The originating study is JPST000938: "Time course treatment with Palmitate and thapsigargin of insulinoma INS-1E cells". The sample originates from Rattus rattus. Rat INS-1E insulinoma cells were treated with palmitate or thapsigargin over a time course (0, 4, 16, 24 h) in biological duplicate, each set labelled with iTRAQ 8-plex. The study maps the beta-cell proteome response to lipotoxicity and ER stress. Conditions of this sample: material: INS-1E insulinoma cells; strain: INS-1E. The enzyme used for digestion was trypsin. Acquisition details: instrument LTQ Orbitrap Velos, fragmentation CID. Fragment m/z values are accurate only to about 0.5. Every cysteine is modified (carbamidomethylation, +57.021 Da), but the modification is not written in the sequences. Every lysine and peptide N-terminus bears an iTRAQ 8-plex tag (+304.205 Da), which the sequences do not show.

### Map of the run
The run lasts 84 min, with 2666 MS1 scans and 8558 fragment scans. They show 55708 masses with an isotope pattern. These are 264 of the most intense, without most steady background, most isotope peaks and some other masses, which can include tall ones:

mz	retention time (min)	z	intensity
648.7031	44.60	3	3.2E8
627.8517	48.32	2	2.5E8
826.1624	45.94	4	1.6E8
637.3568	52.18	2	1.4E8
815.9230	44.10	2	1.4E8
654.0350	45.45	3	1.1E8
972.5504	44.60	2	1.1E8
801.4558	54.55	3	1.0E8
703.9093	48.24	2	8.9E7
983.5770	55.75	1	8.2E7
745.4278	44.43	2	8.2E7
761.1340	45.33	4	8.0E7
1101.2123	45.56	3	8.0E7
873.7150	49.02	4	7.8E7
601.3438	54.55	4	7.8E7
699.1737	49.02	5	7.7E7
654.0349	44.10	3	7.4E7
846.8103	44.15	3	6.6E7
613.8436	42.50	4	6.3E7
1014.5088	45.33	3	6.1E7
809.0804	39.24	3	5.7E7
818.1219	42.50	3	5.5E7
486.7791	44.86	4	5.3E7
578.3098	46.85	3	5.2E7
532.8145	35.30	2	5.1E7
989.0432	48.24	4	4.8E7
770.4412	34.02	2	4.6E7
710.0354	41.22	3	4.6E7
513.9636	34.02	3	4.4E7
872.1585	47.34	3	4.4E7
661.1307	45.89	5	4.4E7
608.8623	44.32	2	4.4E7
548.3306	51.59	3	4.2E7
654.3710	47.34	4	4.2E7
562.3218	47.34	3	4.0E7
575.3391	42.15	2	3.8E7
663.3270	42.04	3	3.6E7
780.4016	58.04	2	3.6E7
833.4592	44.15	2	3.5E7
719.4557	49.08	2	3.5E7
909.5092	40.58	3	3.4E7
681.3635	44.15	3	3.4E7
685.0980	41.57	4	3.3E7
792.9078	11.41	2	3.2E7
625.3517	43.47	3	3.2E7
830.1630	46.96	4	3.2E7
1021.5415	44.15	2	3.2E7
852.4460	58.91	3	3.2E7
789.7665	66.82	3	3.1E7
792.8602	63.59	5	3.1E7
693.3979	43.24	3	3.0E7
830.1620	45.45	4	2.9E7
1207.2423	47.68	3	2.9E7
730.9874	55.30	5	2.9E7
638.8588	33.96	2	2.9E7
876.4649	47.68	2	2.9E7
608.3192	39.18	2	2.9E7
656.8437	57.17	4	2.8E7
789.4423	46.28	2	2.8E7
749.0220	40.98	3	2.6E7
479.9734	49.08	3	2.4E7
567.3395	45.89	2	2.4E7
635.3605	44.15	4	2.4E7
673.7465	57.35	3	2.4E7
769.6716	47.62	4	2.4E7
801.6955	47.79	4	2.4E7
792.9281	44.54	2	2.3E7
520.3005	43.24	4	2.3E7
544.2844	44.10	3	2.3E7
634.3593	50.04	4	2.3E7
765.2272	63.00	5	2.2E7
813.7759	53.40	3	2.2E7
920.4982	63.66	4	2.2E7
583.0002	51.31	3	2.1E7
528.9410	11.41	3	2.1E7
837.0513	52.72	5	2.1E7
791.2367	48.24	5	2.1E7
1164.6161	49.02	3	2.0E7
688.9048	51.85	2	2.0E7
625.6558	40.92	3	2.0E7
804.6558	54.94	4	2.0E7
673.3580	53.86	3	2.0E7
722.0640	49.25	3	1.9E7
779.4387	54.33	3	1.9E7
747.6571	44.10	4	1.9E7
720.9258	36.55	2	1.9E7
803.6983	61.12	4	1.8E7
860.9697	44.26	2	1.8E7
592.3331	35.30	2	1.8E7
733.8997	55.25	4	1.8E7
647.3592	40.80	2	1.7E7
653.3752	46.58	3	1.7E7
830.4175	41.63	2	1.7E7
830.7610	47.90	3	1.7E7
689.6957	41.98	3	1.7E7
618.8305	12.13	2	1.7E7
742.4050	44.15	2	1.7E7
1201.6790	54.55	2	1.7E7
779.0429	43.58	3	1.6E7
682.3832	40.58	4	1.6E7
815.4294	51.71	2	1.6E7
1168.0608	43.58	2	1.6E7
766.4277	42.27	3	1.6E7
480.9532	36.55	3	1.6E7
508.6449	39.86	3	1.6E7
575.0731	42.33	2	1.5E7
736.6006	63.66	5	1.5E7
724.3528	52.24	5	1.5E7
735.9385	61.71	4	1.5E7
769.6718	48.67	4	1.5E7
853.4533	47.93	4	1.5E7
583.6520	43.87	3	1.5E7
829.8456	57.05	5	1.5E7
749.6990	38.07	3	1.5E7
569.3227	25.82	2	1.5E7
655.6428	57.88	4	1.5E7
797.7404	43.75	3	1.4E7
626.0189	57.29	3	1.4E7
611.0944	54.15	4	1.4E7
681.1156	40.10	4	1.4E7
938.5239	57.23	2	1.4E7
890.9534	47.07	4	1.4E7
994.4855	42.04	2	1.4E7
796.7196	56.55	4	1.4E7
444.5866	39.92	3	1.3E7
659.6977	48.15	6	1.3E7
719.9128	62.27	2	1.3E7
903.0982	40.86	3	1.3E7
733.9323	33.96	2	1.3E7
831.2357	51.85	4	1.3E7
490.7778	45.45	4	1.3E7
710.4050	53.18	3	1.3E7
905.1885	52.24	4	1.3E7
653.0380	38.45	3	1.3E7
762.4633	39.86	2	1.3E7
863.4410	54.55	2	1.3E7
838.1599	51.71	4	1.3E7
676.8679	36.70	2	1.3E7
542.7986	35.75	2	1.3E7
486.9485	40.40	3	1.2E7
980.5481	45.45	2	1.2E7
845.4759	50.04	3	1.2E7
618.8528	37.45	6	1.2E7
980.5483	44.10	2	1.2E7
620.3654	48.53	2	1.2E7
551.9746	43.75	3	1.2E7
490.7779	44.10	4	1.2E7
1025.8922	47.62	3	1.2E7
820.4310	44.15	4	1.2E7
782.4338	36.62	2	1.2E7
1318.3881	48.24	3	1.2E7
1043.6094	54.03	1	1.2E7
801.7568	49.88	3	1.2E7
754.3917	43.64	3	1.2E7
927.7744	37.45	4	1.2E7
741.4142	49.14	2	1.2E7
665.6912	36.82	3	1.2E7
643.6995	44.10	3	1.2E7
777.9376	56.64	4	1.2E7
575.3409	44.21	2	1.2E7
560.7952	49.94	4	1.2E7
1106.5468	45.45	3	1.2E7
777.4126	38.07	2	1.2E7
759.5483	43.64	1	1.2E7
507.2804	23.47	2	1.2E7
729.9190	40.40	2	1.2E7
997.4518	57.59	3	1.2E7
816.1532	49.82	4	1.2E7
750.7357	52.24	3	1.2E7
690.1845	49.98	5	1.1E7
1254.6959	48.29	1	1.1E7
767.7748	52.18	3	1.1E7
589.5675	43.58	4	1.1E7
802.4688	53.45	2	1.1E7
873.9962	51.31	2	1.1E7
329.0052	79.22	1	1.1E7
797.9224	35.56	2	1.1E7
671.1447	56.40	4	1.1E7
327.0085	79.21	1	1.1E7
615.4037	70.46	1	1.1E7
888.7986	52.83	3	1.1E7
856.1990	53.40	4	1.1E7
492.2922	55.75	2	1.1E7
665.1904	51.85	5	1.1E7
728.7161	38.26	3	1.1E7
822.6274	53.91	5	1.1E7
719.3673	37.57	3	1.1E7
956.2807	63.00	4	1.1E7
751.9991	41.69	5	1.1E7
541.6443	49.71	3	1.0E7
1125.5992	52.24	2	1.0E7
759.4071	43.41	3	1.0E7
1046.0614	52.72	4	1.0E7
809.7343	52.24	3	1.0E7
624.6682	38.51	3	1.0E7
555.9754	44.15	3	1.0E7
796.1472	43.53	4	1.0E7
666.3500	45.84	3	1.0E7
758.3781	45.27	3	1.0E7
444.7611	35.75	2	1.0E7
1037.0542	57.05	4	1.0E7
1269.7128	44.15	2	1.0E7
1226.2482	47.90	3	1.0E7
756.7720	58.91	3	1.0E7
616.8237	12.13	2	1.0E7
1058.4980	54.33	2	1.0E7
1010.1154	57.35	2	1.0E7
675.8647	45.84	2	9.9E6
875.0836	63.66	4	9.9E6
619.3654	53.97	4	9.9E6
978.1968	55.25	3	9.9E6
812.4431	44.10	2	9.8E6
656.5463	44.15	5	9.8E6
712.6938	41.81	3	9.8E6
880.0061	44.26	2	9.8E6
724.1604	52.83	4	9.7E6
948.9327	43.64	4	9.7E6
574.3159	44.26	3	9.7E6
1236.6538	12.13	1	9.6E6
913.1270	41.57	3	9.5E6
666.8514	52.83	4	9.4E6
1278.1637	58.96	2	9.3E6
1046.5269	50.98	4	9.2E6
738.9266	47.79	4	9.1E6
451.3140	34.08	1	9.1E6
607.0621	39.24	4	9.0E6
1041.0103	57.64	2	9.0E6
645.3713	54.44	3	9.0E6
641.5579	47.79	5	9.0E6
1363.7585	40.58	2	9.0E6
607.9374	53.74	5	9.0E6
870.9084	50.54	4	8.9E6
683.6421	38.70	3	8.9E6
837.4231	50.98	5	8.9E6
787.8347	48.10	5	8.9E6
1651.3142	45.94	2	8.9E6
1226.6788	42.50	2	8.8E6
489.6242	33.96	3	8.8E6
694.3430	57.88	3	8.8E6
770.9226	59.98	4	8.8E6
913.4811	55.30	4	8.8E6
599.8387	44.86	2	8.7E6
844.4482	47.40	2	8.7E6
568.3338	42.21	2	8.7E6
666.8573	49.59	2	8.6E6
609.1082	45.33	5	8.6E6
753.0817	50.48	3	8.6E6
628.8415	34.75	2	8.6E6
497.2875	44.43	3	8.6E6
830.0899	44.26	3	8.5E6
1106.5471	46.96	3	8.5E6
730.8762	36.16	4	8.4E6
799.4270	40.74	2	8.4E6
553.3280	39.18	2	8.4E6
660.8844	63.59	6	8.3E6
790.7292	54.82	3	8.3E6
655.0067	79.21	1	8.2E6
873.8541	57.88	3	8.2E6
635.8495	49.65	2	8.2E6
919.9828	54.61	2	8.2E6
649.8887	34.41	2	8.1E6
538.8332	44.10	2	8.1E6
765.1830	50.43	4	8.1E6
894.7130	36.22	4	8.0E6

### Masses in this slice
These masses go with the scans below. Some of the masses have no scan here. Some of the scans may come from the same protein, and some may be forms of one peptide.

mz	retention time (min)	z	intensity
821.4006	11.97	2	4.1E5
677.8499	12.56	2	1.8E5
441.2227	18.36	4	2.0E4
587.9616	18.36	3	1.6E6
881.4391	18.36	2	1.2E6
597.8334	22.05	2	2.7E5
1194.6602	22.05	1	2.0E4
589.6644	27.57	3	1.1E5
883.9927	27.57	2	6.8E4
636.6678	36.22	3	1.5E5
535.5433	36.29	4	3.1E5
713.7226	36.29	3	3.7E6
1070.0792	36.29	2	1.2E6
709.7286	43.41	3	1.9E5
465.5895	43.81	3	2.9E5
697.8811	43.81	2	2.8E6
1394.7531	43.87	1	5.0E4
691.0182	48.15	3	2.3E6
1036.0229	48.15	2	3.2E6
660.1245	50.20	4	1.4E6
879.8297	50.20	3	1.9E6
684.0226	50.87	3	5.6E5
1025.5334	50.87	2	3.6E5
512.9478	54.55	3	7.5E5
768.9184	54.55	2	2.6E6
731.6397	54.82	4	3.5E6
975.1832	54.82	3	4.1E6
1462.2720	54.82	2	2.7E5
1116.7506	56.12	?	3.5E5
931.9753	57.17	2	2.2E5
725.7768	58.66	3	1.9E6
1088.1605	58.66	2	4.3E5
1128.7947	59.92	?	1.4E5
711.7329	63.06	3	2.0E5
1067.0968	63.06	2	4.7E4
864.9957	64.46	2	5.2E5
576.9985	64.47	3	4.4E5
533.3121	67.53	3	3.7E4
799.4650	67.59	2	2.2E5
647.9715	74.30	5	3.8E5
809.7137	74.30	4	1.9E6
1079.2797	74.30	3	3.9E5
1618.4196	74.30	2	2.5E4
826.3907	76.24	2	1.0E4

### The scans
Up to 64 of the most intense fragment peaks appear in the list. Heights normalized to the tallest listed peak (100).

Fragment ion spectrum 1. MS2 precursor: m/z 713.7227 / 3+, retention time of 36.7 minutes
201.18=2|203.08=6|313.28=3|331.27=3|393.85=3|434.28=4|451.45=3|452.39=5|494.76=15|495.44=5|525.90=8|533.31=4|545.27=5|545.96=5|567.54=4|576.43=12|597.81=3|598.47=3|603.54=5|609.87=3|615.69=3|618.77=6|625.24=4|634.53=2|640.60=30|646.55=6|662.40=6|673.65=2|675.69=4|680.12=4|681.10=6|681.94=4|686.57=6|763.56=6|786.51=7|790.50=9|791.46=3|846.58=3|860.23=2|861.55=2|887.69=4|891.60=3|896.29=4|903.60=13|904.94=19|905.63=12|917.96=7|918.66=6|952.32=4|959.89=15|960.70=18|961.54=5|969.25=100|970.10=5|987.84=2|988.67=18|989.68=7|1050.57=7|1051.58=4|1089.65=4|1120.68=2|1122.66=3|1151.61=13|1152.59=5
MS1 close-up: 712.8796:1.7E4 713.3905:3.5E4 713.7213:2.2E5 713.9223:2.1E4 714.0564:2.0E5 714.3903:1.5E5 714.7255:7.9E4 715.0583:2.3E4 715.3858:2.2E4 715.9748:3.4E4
Explained peaks: b11^2 (969.25), b10^2 (904.94), y6 (988.67), y6^2 (494.76), b5 (903.60), b7 (1151.61), b7^2 (576.43), b4 (790.50), b6^2 (525.90), b6 (1050.57), y6+i (989.68), b3 (662.40), y2 (203.08), y4 (763.56), b7+i (1152.59), b2 (533.31), y7 (1089.65), b1 (434.28), b6+i (1051.58), y5 (891.60), y3 (331.27), y3-H2O (313.28), b4+i (791.46)
Leading candidate: EVEQLM(+15.99)TPQKQPS
Posterior probability: 99%
Protein: Fatty-acid amide hydrolase 1 (Faah, P97612, Rattus norvegicus)

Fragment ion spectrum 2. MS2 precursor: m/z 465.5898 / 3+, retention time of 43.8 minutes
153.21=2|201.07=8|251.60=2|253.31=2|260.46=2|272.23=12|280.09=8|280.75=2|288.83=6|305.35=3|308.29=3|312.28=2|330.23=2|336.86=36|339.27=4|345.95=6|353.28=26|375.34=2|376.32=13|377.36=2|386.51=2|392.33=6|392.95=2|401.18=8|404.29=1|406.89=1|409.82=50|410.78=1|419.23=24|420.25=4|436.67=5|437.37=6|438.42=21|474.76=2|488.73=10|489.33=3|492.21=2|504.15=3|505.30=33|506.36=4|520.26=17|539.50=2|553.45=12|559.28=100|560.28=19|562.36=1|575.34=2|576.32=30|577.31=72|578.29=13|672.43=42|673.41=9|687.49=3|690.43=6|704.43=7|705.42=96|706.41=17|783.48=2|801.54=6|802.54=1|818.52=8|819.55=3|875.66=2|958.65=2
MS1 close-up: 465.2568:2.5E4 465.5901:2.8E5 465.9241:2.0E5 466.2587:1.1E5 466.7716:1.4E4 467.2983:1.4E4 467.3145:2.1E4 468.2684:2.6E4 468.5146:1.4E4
Explained peaks: b4 (705.42), y5 (577.31), b5^2 (409.82), y6-H2O^2 (336.86), b2 (505.30), b3 (576.32), b4^2 (353.28), y3 (419.23), b6^2 (438.42), b4+i (706.41), y4 (520.26), y5+i (578.29), b1 (376.32), y2 (272.23), b8-H2O^2 (553.45), b7^2 (488.73), b5 (818.52), y6^2 (345.95), y6 (690.43), b2+i (506.36), y3+i (420.25), b1+i (377.36)
Leading candidate: AEAELGTFPR
Posterior probability: 99%
Protein: Cappuccino homolog (Mouse) (Bloc1s4, A6IJX8, Rattus norvegicus)

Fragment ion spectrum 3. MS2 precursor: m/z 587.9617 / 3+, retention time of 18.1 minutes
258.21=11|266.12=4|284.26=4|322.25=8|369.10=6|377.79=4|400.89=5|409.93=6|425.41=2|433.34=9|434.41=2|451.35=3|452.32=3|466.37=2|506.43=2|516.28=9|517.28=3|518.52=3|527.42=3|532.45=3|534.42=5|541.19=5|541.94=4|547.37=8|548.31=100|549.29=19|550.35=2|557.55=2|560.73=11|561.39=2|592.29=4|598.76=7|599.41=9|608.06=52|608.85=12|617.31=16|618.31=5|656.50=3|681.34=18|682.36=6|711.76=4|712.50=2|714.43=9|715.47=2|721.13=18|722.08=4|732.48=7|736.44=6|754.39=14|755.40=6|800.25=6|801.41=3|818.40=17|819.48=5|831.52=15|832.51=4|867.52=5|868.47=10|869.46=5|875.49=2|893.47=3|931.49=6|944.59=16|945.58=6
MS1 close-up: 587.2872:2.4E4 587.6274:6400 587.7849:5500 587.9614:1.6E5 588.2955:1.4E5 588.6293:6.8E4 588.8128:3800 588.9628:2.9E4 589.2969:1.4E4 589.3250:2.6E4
Explained peaks: b2 (548.31), y10^2 (608.06), b2+i (549.29), y5 (681.34), b10^2 (721.13), y6 (818.40), b6 (944.59), b5 (831.52), b1 (433.34), b4-H2O (714.43), y2 (322.25), b4 (732.48), y5+i (682.36), y7 (931.49), y6^2 (409.93), b6+i (945.58), y6+i (819.48), b5+i (832.51), y3 (451.35), b1+i (434.41), y7^2 (466.37)
Leading candidate: QDPSVLHTEEM(+15.99)R
Posterior probability: 99%
Protein: Hsc70-interacting protein (St13, P50503, Rattus norvegicus)

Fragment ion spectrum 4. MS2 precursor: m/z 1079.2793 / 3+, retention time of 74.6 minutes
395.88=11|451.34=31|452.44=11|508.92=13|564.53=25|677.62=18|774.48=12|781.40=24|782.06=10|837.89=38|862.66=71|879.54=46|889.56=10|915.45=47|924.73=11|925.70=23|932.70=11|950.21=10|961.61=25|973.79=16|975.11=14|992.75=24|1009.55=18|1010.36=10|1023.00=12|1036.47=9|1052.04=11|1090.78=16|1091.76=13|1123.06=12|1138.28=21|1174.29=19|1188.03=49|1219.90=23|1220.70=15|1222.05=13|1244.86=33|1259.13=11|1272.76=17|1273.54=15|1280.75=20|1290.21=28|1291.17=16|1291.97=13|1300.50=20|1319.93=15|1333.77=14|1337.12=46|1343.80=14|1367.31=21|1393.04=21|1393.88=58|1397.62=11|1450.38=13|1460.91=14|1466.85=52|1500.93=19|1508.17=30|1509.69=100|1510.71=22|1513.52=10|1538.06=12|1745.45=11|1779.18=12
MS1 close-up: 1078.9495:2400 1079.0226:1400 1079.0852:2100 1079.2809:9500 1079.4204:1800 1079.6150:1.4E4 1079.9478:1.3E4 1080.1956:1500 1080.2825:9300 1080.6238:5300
Explained peaks: y5 (862.66), b16^2 (1188.03), b11-H2O^2 or b11-NH3^2 (915.45), b10-H2O^2 (879.54), b19^2 (1337.12), y13^2 or b9^2 (837.89), b17^2 (1244.86), y1 (451.34), y2 (564.53), y6 (961.61), y12^2 or b8^2 (781.40), y8 (1219.90), b15^2 (1138.28), b13^2 (1009.55), y3 (677.62), y9-H2O (1272.76), b12^2 (973.79), y7 (1090.78), y11 (1460.91), b6 (1343.80), y7+i (1091.76), y1+i (452.44)
Leading candidate: SKDQFEFALTAVAEEVNAILK
Posterior probability: 99%
Protein: Receptor-type tyrosine-protein phosphatase-like N (Ptprn, Q63259, Rattus norvegicus)

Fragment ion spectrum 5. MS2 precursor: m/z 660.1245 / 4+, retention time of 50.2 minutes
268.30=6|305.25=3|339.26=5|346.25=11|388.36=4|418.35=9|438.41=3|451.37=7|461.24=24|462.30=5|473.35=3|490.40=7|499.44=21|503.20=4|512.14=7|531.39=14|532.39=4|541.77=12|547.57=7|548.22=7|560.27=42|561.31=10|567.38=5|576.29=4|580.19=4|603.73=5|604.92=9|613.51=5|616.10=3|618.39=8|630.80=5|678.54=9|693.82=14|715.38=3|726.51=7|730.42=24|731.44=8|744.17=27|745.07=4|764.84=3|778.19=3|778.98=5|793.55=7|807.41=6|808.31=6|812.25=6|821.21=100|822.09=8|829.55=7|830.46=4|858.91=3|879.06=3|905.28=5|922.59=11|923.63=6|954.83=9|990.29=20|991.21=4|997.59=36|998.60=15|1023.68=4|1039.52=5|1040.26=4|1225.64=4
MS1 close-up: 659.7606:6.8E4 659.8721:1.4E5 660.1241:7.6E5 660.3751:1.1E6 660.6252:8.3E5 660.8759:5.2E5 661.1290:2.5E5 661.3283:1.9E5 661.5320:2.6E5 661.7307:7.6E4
Explained peaks: b9^2 (821.21), y5 (560.27), y10 (997.59), y12^2 (744.17), y7 (730.42), y4 (461.24), y10^2 (499.44), b13^2 (990.29), y10+i (998.60), b2 (531.39), y3 (346.25), b5 (922.59), y5+i (561.31), b3 (678.54), b1 (418.35), b12^2 (954.83), b8^2 (604.92), y7+i (731.44), y8 (829.55), b4 (793.55), b5+i (923.63), b11^2 (905.28), y4+i (462.30), y8+i (830.46), b6 (1023.68), b2+i (532.39), y11^2 (715.38)
Leading candidate: LLFDETQGKPAVAVVDNGR
Posterior probability: 99%
Protein: Structural maintenance of chromosomes flexible hinge domain containing 1 (Smchd1, A0A8I6GAU4, Rattus norvegicus)

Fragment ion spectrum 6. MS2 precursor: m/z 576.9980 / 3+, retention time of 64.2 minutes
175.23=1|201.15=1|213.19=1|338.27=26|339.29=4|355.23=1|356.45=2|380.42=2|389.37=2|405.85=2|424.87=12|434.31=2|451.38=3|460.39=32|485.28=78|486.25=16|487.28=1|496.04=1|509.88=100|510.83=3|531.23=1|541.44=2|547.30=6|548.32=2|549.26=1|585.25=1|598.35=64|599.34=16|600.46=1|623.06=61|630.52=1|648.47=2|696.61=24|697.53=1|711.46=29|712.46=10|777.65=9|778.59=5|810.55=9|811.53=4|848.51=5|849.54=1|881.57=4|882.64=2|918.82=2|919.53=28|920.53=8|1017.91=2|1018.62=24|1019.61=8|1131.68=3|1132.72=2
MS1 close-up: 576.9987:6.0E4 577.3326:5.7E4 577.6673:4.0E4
Explained peaks: b7^2 (509.88), y3 (485.28), y4 (598.35), b9^2 (623.06), b6^2 (460.39), y5 (711.46), b6 (919.53), y2 (338.27), b7 (1018.62), b10^2 (696.61), y3+i (486.25), y4+i (599.34), b5^2 (424.87), y5+i (712.46), y6 (810.55), b4 or b11^2 (777.65), b6+i (920.53), b7+i (1019.61), b2 (547.30), b5 (848.51), y6+i (811.53), y7 (881.57), b8 (1131.68), b6-H2O^2 (451.38), y6^2 (405.85), b1 (434.31), y7+i (882.64), b2+i (548.32), b8+i (1132.72), b5+i (849.54)
Leading candidate: EITEAAVLLFYR
Posterior probability: 99%
Protein: Intelectin 1 (Galactofuranose binding) (Itln1, Q499T8, Rattus norvegicus)

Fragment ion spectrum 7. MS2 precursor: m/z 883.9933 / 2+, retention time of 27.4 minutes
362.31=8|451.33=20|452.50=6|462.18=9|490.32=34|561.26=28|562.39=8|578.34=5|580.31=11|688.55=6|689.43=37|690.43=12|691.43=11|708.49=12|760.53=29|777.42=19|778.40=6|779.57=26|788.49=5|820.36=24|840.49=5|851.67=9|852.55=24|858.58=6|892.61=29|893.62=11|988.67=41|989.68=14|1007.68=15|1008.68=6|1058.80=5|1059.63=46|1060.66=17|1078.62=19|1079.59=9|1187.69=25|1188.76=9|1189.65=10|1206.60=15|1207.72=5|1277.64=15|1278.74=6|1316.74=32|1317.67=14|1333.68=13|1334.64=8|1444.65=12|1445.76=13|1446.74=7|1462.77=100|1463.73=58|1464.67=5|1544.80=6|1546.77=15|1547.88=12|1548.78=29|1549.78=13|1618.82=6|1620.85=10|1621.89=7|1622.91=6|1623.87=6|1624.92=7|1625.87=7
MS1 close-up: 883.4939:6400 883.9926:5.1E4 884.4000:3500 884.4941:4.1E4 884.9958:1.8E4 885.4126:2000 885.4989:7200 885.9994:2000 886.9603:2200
Explained peaks: b8 (1059.63), b7 (988.67), b4 (689.43), b2 (490.32), b10 (1316.74), y5 (892.61), b5 (760.53), b3 (561.26), y4 (779.57), b9 (1187.69), y1 (451.33), y7 (1078.62), y9 (1277.64), y6 (1007.68), y8 (1206.60), b10+i (1317.67), b7+i (989.68), y3 (708.49), y5+i (893.62), y2 (580.31), y8-NH3 (1189.65), b9+i (1188.76), y7+i (1079.59), b1 (362.31), y9+i (1278.74), y6+i (1008.68), b6-NH3 (858.58), y1+i (452.50), y8+i (1207.72)
Leading candidate: GQAQADLAQEK
Posterior probability: 99%
Protein: Nuclear mitotic apparatus protein 1 (Numa1, F1LW91, Rattus norvegicus)

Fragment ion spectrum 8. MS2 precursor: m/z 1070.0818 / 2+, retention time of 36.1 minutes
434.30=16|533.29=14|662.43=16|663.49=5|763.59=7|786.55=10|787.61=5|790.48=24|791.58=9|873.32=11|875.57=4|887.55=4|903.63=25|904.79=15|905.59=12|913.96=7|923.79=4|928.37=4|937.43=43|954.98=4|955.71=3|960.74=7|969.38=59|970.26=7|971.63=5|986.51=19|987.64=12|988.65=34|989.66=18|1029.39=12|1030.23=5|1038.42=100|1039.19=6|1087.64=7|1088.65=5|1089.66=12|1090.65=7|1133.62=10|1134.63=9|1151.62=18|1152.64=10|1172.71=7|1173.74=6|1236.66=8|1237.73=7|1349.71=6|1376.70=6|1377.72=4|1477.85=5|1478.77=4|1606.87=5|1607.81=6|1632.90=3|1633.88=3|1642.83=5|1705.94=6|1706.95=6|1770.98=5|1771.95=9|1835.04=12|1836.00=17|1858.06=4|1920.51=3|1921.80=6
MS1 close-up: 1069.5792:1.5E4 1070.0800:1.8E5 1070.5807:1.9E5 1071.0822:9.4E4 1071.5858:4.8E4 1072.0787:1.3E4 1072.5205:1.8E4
The same neutral mass as scan 1, at another charge. Shared peaks include scan 1's b3, b4, b5, b7, b11^2, y4, y6 and y7.
Explained peaks: b11^2 (969.38), y6 (988.65), b5 (903.63), b4 (790.48), b7 (1151.62), y6+i (989.66), b1 (434.30), b3 (662.43), b5+i (904.79), b2 (533.29), y7 (1089.66), b7-H2O (1133.62), b7+i (1152.64), b4+i (791.58), y8 (1236.66), y7+i (1090.65), y8+i (1237.73), y4 (763.59), y12+i (1706.95), y12 (1705.94), y9 (1349.71), y11+i (1607.81), b9 (1376.70), y11 (1606.87), y10 (1477.85), b3+i (663.49), y6-NH3 (971.63), y10+i (1478.77), b9+i (1377.72), a5 (875.57)
Leading candidate: EVEQLM(+15.99)TPQKQPS
Posterior probability: 99%
Protein: Fatty-acid amide hydrolase 1 (Faah, P97612, Rattus norvegicus)

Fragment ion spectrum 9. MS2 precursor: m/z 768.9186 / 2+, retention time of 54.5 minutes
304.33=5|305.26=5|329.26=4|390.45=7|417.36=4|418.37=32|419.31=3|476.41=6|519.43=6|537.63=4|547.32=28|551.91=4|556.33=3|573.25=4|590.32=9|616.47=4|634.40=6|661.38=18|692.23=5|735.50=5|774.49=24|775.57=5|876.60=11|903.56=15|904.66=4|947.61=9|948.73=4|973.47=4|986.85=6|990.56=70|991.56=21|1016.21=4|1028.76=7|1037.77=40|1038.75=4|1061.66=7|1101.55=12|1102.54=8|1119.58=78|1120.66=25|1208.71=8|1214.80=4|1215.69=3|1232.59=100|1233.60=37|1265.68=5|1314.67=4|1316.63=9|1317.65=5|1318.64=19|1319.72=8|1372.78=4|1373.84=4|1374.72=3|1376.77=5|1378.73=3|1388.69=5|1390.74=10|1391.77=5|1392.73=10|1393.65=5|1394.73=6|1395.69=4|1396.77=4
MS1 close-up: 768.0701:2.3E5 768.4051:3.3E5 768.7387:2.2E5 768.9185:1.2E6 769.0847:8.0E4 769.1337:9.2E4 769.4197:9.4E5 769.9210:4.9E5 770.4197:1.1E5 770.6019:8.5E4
Explained peaks: y10 (1119.58), y9 (990.56), b1 (418.37), b2 (547.32), y10+i (1120.66), y7 (774.49), y9+i (991.56), y6 (661.38), y8 (903.56), y10-H2O (1101.55), b5 (876.60), y5 (590.32), b6 (947.61), b8 (1208.71), b7 (1061.66), a1 (390.45), a2 (519.43), y4 (476.41), b3 (634.40), y7+i (775.57), b9 (1265.68), a4 (735.50), y8+i (904.66), y9-NH3 (973.47), y3 (329.26), b3-H2O (616.47), b6+i (948.73), y5-NH3 (573.25), b1+i (419.31)
Leading candidate: LESELANFGPR
Posterior probability: 99%
Protein: Structural maintenance of chromosomes protein 1A (Smc1a, Q9Z1M9, Rattus norvegicus)

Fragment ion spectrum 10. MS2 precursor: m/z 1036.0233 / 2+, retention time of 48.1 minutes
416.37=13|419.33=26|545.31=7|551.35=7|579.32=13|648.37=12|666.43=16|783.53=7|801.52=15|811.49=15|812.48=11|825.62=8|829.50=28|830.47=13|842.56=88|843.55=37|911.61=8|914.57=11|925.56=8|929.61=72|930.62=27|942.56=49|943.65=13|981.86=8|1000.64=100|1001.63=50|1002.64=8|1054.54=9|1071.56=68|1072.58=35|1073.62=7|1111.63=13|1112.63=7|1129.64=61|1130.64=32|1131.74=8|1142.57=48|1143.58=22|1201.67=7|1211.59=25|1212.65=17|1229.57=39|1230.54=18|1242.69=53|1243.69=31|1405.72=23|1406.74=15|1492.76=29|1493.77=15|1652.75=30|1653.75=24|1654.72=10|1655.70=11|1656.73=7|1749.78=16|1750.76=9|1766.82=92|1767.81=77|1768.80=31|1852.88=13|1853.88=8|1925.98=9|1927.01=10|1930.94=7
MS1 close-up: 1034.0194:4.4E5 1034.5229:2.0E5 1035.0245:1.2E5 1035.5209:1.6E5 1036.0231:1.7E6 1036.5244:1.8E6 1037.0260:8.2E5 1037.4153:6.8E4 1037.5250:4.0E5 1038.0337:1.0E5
Explained peaks: y9 (1000.64), b13-NH3 (1766.82), y7 (842.56), b13-NH3+i (1767.81), y8 (929.61), b6 (1071.56), y10 (1129.64), y11 (1242.69), y9+i (1001.63), b5 (942.56), b7 (1142.57), b8 (1229.57), y7+i (843.55), b6+i (1072.58), y10+i (1130.64), y11+i (1243.69), y14 (1652.75), y13 (1492.76), b4 (829.50), y8+i (930.62), b1 (419.33), b8-H2O (1211.59), y14+i (1653.75), y12 (1405.72), b7+i (1143.58), b8+i (1230.54), b8-H2O+i (1212.65), b3 (666.43), y12+i (1406.74), y13+i (1493.77), b4-H2O (811.49), a4 (801.52), b5+i (943.65), y3 (416.37), b2 (579.32), b4+i (830.47), y10-H2O (1111.63), b3-H2O (648.37), a5 (914.57), b12 (1655.70), b6-NH3 (1054.54), b5-NH3 (925.56), y7-NH3 (825.62), y8-H2O (911.61), b12+i (1656.73), a8 (1201.67), a2 (551.35), y4 (545.31)
Leading candidate: NCSYLEASPSLEQLR
Posterior probability: 99%
Protein: Arginine--tRNA ligase, cytoplasmic (Rars1, P40329, Rattus norvegicus)

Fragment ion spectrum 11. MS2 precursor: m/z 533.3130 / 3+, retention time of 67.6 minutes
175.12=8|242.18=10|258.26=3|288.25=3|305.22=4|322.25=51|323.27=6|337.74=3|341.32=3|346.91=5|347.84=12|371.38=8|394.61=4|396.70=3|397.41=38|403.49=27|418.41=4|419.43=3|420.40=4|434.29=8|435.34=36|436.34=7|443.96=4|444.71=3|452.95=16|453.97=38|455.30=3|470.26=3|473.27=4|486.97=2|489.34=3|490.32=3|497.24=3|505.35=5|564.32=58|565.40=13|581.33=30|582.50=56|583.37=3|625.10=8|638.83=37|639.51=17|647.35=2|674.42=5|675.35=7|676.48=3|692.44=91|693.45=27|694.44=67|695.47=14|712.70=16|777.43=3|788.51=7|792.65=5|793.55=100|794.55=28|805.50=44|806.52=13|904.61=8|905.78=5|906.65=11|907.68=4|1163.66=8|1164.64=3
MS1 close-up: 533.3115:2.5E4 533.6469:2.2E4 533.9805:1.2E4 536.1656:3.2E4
Explained peaks: b4 (793.55), y5 (692.44), b3 (694.44), y4 (564.32), b7^2 (582.50), y2 (322.25), y6 (805.50), b4^2 (397.41), b5^2 (453.97), b8^2 (638.83), y3 (435.34), b2 (581.33), b4+i (794.55), y6^2 (403.49), y5+i (693.45), b9^2 (712.70), y7^2 (452.95), b3+i (695.47), y6+i (806.52), y4+i (565.40), b3^2 (347.84), b5 (906.65), y7 (904.61), b7 (1163.66), y1 (175.12), b1 (434.29), y6-NH3 (788.51), y3+i (436.34), y5-NH3 (675.35), y7+i (905.78), y5^2 (346.91), y5-H2O (674.42), b5+i (907.68), y2-NH3 (305.22), y5-H2O^2 (337.74)
Leading candidate: EFLVLQEIFR
Posterior probability: 99%
Protein: Calcium uptake protein 3, mitochondrial (Micu3, A0A8I6A2H6, Rattus norvegicus)

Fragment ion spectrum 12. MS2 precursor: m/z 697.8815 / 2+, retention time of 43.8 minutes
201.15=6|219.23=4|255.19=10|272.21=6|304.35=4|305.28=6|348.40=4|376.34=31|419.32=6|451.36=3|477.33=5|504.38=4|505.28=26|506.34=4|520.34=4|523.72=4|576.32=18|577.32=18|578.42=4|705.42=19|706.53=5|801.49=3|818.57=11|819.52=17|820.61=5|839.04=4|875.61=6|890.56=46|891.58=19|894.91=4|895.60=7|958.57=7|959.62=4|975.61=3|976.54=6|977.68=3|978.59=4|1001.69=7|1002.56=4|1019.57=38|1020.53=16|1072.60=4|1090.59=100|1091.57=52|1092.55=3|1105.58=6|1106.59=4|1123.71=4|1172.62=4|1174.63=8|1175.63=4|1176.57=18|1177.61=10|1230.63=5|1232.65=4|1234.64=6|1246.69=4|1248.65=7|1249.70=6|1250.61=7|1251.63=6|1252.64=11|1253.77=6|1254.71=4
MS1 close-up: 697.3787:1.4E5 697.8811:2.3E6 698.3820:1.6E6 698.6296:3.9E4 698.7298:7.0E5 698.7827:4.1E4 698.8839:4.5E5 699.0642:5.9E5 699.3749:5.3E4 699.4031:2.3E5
Same neutral mass as scan 2, at another charge and at about the same time. Shared peaks include that scan's b2, b3, b4, b5, y2, y3, y4 and y5.
Explained peaks: y8 (890.56), y9 (1019.57), b1 (376.34), b2 (505.28), y8+i (891.58), b4 (705.42), b3 (576.32), y5 (577.32), y7 (819.52), y9+i (1020.53), b5 (818.57), y2-NH3 (255.19), b7-H2O (958.57), b7 (976.54), y3 (419.32), y2 (272.21), b6 (875.61), b8-H2O (1105.58), a2 (477.33), y7+i (820.61), b4+i (706.53), b2+i (506.34), b7-H2O+i (959.62), a1 (348.40), b8-H2O+i (1106.59), y5+i (578.42), b8 (1123.71), y4 (520.34), b7+i (977.68)
Leading candidate: AEAELGTFPR
Posterior probability: 99%
Protein: Cappuccino homolog (Mouse) (Bloc1s4, A6IJX8, Rattus norvegicus)

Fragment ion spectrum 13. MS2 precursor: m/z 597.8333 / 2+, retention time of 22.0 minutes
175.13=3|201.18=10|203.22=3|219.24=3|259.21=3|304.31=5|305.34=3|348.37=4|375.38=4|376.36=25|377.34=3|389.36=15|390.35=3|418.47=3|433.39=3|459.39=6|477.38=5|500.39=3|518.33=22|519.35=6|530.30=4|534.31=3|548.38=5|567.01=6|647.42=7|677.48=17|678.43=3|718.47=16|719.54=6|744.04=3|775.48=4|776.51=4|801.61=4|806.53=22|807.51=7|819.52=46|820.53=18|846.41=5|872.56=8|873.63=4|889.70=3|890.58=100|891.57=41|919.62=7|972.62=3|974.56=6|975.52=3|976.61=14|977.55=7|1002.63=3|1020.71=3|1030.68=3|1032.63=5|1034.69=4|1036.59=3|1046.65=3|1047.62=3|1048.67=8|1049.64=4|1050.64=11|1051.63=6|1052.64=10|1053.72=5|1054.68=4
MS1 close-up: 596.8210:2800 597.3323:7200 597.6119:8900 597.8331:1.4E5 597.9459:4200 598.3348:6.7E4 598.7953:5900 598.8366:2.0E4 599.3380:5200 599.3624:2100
Explained peaks: y7 (819.52), b1 (376.36), b5 (806.53), y4 (518.33), y7+i (820.53), b4 (677.48), y6 (718.47), y3 (389.36), b5+i (807.51), y5 (647.42), b6 (919.62), y4+i (519.35), b2-H2O (459.39), y6+i (719.54), b2 (477.38), b3 (548.38), a1 (348.37), y3+i (390.35), b4+i (678.43), y1 (175.13), y2-NH3 (259.21), b1+i (377.34), b7-H2O (1002.63), y4-H2O (500.39), b7 (1020.71)
Leading candidate: ATAEELTR
Posterior probability: 99%
Protein: Ras association domain family member 8 (Rassf8, D4AAU5, Rattus norvegicus)

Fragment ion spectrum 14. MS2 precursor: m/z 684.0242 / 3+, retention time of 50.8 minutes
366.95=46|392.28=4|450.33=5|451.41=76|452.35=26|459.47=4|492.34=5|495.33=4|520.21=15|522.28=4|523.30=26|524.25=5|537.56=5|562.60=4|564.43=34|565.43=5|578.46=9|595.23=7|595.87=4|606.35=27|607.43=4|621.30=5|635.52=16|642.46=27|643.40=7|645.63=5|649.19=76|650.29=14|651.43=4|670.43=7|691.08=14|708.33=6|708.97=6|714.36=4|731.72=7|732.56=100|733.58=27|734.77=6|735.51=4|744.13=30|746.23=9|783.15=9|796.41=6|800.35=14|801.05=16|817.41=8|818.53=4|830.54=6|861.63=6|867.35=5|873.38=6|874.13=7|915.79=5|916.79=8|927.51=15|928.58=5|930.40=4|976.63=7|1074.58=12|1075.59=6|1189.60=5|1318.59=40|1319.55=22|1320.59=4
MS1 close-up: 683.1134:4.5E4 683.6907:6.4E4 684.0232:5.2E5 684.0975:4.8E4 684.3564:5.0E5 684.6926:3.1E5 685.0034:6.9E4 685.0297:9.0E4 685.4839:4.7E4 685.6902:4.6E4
Explained peaks: y4 (732.56), y1 (451.41), y4^2 (366.95), b8 (1318.59), y2 (564.43), b10^2 (744.13), a3 or y8^2 (642.46), y4+i (733.58), b2 (523.30), b8+i (1319.55), y3 (635.52), b5 (927.51), b11^2 or y11^2 (800.35), y9^2 (691.08), b6 (1074.58), y6 (976.63), b3 (670.43), b6+i (1075.59), y5 (861.63), y2+i (565.43), b7 (1189.60), b2+i (524.25), b5+i (928.58), y7^2 (562.60), a2 (495.33)
Leading candidate: M(+15.99)AFPCFDEPALK
Posterior probability: 99%
Protein: Endoplasmic reticulum aminopeptidase 1 (Erap1, Q9JJ22, Rattus norvegicus)

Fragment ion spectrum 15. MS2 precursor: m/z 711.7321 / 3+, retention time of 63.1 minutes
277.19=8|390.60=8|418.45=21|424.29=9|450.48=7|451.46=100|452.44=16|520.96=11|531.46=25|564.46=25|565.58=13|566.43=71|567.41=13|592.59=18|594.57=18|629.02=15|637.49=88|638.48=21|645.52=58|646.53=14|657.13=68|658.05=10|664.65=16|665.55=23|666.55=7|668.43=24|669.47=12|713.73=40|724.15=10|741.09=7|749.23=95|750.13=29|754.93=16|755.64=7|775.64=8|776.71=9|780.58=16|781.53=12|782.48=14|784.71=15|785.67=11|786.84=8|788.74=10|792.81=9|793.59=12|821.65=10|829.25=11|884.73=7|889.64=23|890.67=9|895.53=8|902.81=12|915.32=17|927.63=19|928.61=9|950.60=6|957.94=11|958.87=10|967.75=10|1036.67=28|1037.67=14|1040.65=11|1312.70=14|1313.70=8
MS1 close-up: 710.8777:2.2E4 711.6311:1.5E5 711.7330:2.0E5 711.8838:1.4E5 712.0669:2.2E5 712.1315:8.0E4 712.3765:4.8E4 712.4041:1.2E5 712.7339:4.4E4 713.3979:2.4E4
Explained peaks: y1 (451.46), b10^2 (749.23), y3 (637.49), y2 (566.43), b8^2 (657.13), b3 (645.52), b9^2 (713.73), b6 (1036.67), b2 (531.46), b5 (889.64), y3+i (638.48), b1 (418.45), b7^2 (592.59), y1+i (452.44), b11^2 (784.71), b8 (1312.70), b6+i (1037.67), b3+i (646.53), y2+i (567.41), y5 (821.65), b5+i (890.67), b8+i (1313.70), b11-H2O^2 (775.64), y6 (950.60)
Leading candidate: ILNPFFM(+15.99)EIAADK
Posterior probability: 99%
Protein: CMP-N-acetylneuraminate-beta-galactosamide-alpha-2,3-sialyltransferase 4 (St3gal4, P61131, Rattus norvegicus)

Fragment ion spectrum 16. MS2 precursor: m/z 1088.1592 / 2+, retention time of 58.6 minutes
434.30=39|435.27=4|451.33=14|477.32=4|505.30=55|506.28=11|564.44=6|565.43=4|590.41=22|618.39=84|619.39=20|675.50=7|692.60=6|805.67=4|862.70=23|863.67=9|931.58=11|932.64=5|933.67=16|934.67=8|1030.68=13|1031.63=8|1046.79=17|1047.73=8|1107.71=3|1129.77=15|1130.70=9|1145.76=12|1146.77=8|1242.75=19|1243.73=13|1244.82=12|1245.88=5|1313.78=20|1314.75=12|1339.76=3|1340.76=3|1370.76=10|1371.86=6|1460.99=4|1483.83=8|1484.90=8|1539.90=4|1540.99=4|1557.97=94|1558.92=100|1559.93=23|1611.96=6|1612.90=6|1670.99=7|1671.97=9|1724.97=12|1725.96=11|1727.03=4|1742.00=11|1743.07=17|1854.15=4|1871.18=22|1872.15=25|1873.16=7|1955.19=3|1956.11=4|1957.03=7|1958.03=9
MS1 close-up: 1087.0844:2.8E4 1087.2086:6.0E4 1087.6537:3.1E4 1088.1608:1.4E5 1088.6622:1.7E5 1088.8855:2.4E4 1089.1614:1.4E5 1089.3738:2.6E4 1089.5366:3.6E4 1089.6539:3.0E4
Explained peaks: y12+i (1558.92), y12 (1557.97), b3 (618.39), b2 (505.30), b1 (434.30), y5 or y14-H2O^2 (862.70), a3 (590.41), b3+i (619.39), b10 (1313.78), b9 (1242.75), y7 (1046.79), y6 (933.67), b8 (1129.77), y1 (451.33), b9+i (1243.73), b7 (1030.68), b14 (1724.97), y8 (1145.76), y9 (1244.82), b10+i (1314.75), b6 (931.58), b2+i (506.28), y14 (1742.00), b14+i (1725.96), b11 (1370.76), b8+i (1130.70), y7+i (1047.73), b12 (1483.83), b12+i (1484.90), y6+i (934.67), b7+i (1031.63), y8+i (1146.77), y13 (1670.99), y3-NH3 (675.50), y2 (564.44), y3 (692.60), b11+i (1371.86), b13 (1611.96), b13+i (1612.90), y9+i (1245.88), b6+i (932.64), a2 (477.32), y11 (1460.99), b1+i (435.27), y12-NH3 (1540.99), y4 (805.67), y12-H2O (1539.90)
Leading candidate: EAIPSEVVLAGIQLK
Posterior probability: 99%
Protein: Crystallin beta-gamma domain containing 3 (Crybg3, M0RDY6, Rattus norvegicus)

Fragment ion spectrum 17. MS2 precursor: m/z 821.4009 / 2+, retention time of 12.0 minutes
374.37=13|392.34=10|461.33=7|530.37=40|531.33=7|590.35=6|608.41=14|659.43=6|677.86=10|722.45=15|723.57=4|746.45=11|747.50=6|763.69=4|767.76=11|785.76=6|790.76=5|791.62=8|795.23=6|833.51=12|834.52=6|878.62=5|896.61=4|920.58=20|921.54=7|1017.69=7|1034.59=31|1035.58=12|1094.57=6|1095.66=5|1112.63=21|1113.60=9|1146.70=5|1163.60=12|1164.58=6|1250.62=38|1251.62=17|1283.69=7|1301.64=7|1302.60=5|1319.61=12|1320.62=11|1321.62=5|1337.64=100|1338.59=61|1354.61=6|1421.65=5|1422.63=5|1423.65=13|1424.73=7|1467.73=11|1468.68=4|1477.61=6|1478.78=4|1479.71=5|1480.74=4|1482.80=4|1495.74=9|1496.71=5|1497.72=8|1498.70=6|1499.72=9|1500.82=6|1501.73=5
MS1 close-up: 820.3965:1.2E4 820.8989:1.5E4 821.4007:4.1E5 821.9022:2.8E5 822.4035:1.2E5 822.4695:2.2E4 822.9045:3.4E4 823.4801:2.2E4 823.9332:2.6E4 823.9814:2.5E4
Explained peaks: b11-NH3 (1337.64), b11-NH3+i (1338.59), y5 (530.37), y12 (1250.62), y10 (1034.59), b8 (1112.63), y9 (920.58), y12+i (1251.62), b4 (722.45), b3 (608.41), y11 (1163.60), y8 (833.51), y10+i (1035.58), y7 (746.45), b12 (1467.73), b1 (392.34), b8+i (1113.60), b2-H2O (461.33), y9+i (921.54), b10 (1283.69), y5+i (531.33), y7+i (747.50), y8+i (834.52), b3-H2O (590.35), y11+i (1164.58), y6 (659.43), b11 (1354.61), b8-H2O (1094.57), b6-H2O (878.62), b6 (896.61), b12+i (1468.68), b4+i (723.57)
Leading candidate: SSENSSSEGNALR
Posterior probability: 99%
Protein: Guanine nucleotide exchange factor DBS (Mcf2l, Q63406, Rattus norvegicus)

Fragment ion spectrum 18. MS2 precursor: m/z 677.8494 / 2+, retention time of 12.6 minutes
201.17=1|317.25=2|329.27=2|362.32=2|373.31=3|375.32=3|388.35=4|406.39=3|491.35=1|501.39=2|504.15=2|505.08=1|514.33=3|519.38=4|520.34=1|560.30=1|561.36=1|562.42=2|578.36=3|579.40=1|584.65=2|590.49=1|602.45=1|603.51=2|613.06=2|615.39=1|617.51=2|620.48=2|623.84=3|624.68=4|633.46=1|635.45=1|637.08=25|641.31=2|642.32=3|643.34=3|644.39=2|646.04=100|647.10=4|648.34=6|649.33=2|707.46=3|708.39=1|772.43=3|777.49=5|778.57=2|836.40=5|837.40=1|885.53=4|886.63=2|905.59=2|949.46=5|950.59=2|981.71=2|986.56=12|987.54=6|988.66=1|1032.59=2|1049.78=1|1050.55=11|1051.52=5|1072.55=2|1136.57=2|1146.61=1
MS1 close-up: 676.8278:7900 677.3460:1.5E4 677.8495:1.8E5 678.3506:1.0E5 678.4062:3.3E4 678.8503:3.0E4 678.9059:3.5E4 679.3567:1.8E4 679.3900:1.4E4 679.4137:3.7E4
Explained peaks: b3 (648.34), b4 (777.49), y6 (836.40), y7 (949.46), b2 (519.38), y4 (578.36), y5 (707.46), b1 (406.39), b5 (905.59), y7+i (950.59), b2-H2O (501.39), b3+i (649.33), b4+i (778.57), y4+i (579.40), y6+i (837.40), b2+i (520.34), y5+i (708.39)
Leading candidate: TIEEQM(+15.99)QR
Posterior probability: 90%
Protein: Receptor-type tyrosine-protein phosphatase-like N (Ptprn, Q63259, Rattus norvegicus)

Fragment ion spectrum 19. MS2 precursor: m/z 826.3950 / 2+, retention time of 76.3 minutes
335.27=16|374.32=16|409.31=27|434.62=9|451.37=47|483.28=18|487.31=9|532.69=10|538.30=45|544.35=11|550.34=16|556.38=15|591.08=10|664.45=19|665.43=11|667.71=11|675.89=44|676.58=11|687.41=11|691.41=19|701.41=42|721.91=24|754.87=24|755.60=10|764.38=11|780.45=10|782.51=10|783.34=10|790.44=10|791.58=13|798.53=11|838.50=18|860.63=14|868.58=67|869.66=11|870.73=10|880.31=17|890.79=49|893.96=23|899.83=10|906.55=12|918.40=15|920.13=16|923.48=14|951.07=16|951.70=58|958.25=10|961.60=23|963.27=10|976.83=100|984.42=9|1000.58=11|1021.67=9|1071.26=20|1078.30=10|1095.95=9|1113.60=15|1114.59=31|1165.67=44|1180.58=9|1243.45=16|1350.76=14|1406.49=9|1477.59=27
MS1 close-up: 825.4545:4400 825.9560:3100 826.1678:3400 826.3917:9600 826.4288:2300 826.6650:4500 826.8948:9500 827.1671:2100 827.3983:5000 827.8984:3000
Explained peaks: no ion series assigned
Leading candidate: unassigned

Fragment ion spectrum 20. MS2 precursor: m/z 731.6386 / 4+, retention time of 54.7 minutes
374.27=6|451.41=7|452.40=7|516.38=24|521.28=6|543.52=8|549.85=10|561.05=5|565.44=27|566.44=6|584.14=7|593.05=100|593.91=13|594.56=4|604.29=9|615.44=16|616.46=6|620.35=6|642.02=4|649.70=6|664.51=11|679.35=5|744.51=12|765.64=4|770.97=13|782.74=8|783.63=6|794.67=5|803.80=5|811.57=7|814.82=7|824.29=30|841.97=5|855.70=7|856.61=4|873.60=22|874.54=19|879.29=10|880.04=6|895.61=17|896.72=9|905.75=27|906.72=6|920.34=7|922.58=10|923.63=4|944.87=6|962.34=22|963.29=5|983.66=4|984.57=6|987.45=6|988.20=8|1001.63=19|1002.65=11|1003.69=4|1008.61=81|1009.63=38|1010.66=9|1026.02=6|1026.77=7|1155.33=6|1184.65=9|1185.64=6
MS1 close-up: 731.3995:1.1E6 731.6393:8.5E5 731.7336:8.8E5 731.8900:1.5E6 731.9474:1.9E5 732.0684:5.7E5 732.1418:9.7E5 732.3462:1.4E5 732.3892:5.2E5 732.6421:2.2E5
Explained peaks: b8^2 (824.29), b2 (565.44), b9^2 (905.75), y4 (516.38), y7 (873.60), b10^2 (962.34), y8 (1001.63), y5 (615.44), y6 (744.51), y8+i (1002.65), b5 (922.58), y11^2 (855.70), b2+i (566.44), y8-NH3 (984.57), y5+i (616.46), b13^2 (1155.33), b5+i (923.63), y8-H2O (983.66)
Leading candidate: FINDQYEKYLQEEVNINR
Posterior probability: 99%
Protein: Septin-9 (Septin9, Q9QZR6, Rattus norvegicus)

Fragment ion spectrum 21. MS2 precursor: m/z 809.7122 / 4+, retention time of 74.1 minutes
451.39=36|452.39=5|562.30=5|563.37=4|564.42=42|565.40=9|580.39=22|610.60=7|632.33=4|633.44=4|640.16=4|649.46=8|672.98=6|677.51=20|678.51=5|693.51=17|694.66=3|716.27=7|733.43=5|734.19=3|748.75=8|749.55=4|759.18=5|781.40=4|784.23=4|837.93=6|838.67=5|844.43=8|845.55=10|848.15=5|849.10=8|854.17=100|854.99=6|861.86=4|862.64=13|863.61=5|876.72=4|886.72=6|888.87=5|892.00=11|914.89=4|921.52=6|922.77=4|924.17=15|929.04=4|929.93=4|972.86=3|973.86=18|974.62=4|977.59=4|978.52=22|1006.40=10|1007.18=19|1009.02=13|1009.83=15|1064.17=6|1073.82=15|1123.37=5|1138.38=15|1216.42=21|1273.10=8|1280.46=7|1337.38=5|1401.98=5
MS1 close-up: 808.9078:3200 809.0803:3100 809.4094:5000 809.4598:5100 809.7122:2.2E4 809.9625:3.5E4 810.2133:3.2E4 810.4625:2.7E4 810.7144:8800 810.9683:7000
The same neutral mass as scan 4, in a different charge state. Recurring here: scan 4's b12^2, b15^2, y1, y2, y3 and y5.
Explained peaks: y2 (564.42), y1 (451.39), y3 (677.51), b12^2 (973.86), b14^2 (1073.82), b11^2 (924.17), b15^2 (1138.38), y5 (862.64), b13^2 (1009.02), y5-NH3 (845.55), y2+i (565.40), b18^2 (1280.46), y3+i (678.51), y5+i (863.61), y1+i (452.39)
Leading candidate: SKDQFEFALTAVAEEVNAILK
Posterior probability: 99%
Protein: Receptor-type tyrosine-protein phosphatase-like N (Ptprn, Q63259, Rattus norvegicus)

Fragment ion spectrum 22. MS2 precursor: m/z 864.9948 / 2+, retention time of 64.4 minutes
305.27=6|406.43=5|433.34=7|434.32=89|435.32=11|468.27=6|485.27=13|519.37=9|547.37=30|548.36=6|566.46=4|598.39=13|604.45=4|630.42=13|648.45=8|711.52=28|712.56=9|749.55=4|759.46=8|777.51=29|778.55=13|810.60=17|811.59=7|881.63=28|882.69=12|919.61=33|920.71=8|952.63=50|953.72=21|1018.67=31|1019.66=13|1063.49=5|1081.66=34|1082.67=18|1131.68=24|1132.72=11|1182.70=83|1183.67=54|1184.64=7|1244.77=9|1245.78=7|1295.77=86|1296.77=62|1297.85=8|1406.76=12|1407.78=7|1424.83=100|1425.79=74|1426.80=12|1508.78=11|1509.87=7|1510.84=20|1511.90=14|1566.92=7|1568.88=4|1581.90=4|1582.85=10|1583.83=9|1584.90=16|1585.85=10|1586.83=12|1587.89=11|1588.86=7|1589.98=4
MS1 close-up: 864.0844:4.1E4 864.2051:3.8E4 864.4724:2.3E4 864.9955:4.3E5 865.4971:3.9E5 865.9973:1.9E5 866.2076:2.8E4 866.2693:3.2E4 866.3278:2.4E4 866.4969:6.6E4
Same neutral mass as scan 6, at another charge and at about the same time. Shared peaks include that scan's b6, b7, b8, y3, y4, y5, y6 and y7.
Explained peaks: b1 (434.32), y11 (1295.77), y10 (1182.70), y11+i (1296.77), y10+i (1183.67), y8 (952.63), y9 (1081.66), b6 (919.61), b7 (1018.67), b2 (547.37), b4 (777.51), y5 (711.52), y7 (881.63), b8 (1131.68), y8+i (953.72), y9+i (1082.67), y6 (810.60), b7+i (1019.66), y3 (485.27), y4 (598.39), b4+i (778.55), b3-H2O (630.42), y7+i (882.69), b8+i (1132.72), b1+i (435.32), y5+i (712.56), b9 (1244.77), a2 (519.37), b6+i (920.71), b4-H2O (759.46), b3 (648.45), y6+i (811.59), b9+i (1245.78), b2+i (548.36), y3-NH3 (468.27), a4 (749.55)
Leading candidate: EITEAAVLLFYR
Posterior probability: 98%
Protein: Intelectin 1 (Galactofuranose binding) (Itln1, Q499T8, Rattus norvegicus)

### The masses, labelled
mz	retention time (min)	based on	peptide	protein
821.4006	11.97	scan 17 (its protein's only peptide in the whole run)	SSENSSSEGNALR	Mcf2l (rests on one peptide)
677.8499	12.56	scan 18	TIEEQM(+15.99)QR	Ptprn
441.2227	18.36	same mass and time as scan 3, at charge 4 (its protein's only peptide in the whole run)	QDPSVLHTEEM(+15.99)R	St13 (rests on one peptide)
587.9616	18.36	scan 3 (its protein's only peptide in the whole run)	QDPSVLHTEEM(+15.99)R	St13 (rests on one peptide)
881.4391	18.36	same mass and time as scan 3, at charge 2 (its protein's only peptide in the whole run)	QDPSVLHTEEM(+15.99)R	St13 (rests on one peptide)
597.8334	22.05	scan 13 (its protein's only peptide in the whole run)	ATAEELTR	Rassf8 (rests on one peptide)
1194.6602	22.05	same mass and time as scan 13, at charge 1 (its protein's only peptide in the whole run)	ATAEELTR	Rassf8 (rests on one peptide)
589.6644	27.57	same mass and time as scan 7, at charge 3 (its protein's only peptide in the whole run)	GQAQADLAQEK	Numa1 (rests on one peptide)
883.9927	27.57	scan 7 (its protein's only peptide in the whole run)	GQAQADLAQEK	Numa1 (rests on one peptide)
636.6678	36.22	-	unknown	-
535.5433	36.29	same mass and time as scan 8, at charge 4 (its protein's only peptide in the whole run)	EVEQLM(+15.99)TPQKQPS	Faah (rests on one peptide)
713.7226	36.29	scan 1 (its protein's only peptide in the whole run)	EVEQLM(+15.99)TPQKQPS	Faah (rests on one peptide)
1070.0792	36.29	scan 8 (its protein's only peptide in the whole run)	EVEQLM(+15.99)TPQKQPS	Faah (rests on one peptide)
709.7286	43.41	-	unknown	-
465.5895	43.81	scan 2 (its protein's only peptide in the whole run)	AEAELGTFPR	Bloc1s4 (rests on one peptide)
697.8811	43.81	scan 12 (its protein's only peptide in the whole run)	AEAELGTFPR	Bloc1s4 (rests on one peptide)
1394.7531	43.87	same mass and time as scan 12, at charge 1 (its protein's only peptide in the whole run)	AEAELGTFPR	Bloc1s4 (rests on one peptide)
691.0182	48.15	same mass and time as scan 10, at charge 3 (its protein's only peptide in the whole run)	NCSYLEASPSLEQLR	Rars1 (rests on one peptide)
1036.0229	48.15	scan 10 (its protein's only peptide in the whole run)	NCSYLEASPSLEQLR	Rars1 (rests on one peptide)
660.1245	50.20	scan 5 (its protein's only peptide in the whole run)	LLFDETQGKPAVAVVDNGR	Smchd1 (rests on one peptide)
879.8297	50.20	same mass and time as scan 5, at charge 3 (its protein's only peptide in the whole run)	LLFDETQGKPAVAVVDNGR	Smchd1 (rests on one peptide)
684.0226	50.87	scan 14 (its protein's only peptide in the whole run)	M(+15.99)AFPCFDEPALK	Erap1 (rests on one peptide)
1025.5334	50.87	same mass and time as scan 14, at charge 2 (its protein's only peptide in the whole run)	M(+15.99)AFPCFDEPALK	Erap1 (rests on one peptide)
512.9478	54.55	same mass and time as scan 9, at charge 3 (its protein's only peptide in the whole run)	LESELANFGPR	Smc1a (rests on one peptide)
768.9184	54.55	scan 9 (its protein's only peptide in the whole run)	LESELANFGPR	Smc1a (rests on one peptide)
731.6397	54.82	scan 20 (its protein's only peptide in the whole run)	FINDQYEKYLQEEVNINR	Septin9 (rests on one peptide)
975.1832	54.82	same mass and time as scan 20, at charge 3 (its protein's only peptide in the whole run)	FINDQYEKYLQEEVNINR	Septin9 (rests on one peptide)
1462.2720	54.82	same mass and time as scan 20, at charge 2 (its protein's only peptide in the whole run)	FINDQYEKYLQEEVNINR	Septin9 (rests on one peptide)
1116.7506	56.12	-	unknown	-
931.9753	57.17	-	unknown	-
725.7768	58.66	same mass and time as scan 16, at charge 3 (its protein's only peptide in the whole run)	EAIPSEVVLAGIQLK	Crybg3 (rests on one peptide)
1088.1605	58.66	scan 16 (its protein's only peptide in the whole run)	EAIPSEVVLAGIQLK	Crybg3 (rests on one peptide)
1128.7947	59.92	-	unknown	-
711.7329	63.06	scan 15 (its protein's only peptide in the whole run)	ILNPFFM(+15.99)EIAADK	St3gal4 (rests on one peptide)
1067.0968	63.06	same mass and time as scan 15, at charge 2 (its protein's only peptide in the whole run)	ILNPFFM(+15.99)EIAADK	St3gal4 (rests on one peptide)
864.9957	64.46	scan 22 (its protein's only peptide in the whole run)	EITEAAVLLFYR	Itln1 (rests on one peptide)
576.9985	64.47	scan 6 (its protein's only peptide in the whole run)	EITEAAVLLFYR	Itln1 (rests on one peptide)
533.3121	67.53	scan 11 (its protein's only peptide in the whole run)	EFLVLQEIFR	Micu3 (rests on one peptide)
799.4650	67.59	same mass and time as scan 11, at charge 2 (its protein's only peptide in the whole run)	EFLVLQEIFR	Micu3 (rests on one peptide)
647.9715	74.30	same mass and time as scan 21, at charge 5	SKDQFEFALTAVAEEVNAILK	Ptprn
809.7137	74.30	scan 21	SKDQFEFALTAVAEEVNAILK	Ptprn
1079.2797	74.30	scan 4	SKDQFEFALTAVAEEVNAILK	Ptprn
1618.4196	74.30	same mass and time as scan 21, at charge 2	SKDQFEFALTAVAEEVNAILK	Ptprn
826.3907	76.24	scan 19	unknown	-

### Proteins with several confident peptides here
- Scans 4, 18 and 21: 2 peptides of Receptor-type tyrosine-protein phosphatase-like N (Ptprn, Q63259, Rattus norvegicus). These scans cover residues 391-398 and 959-979 of its 983 residues.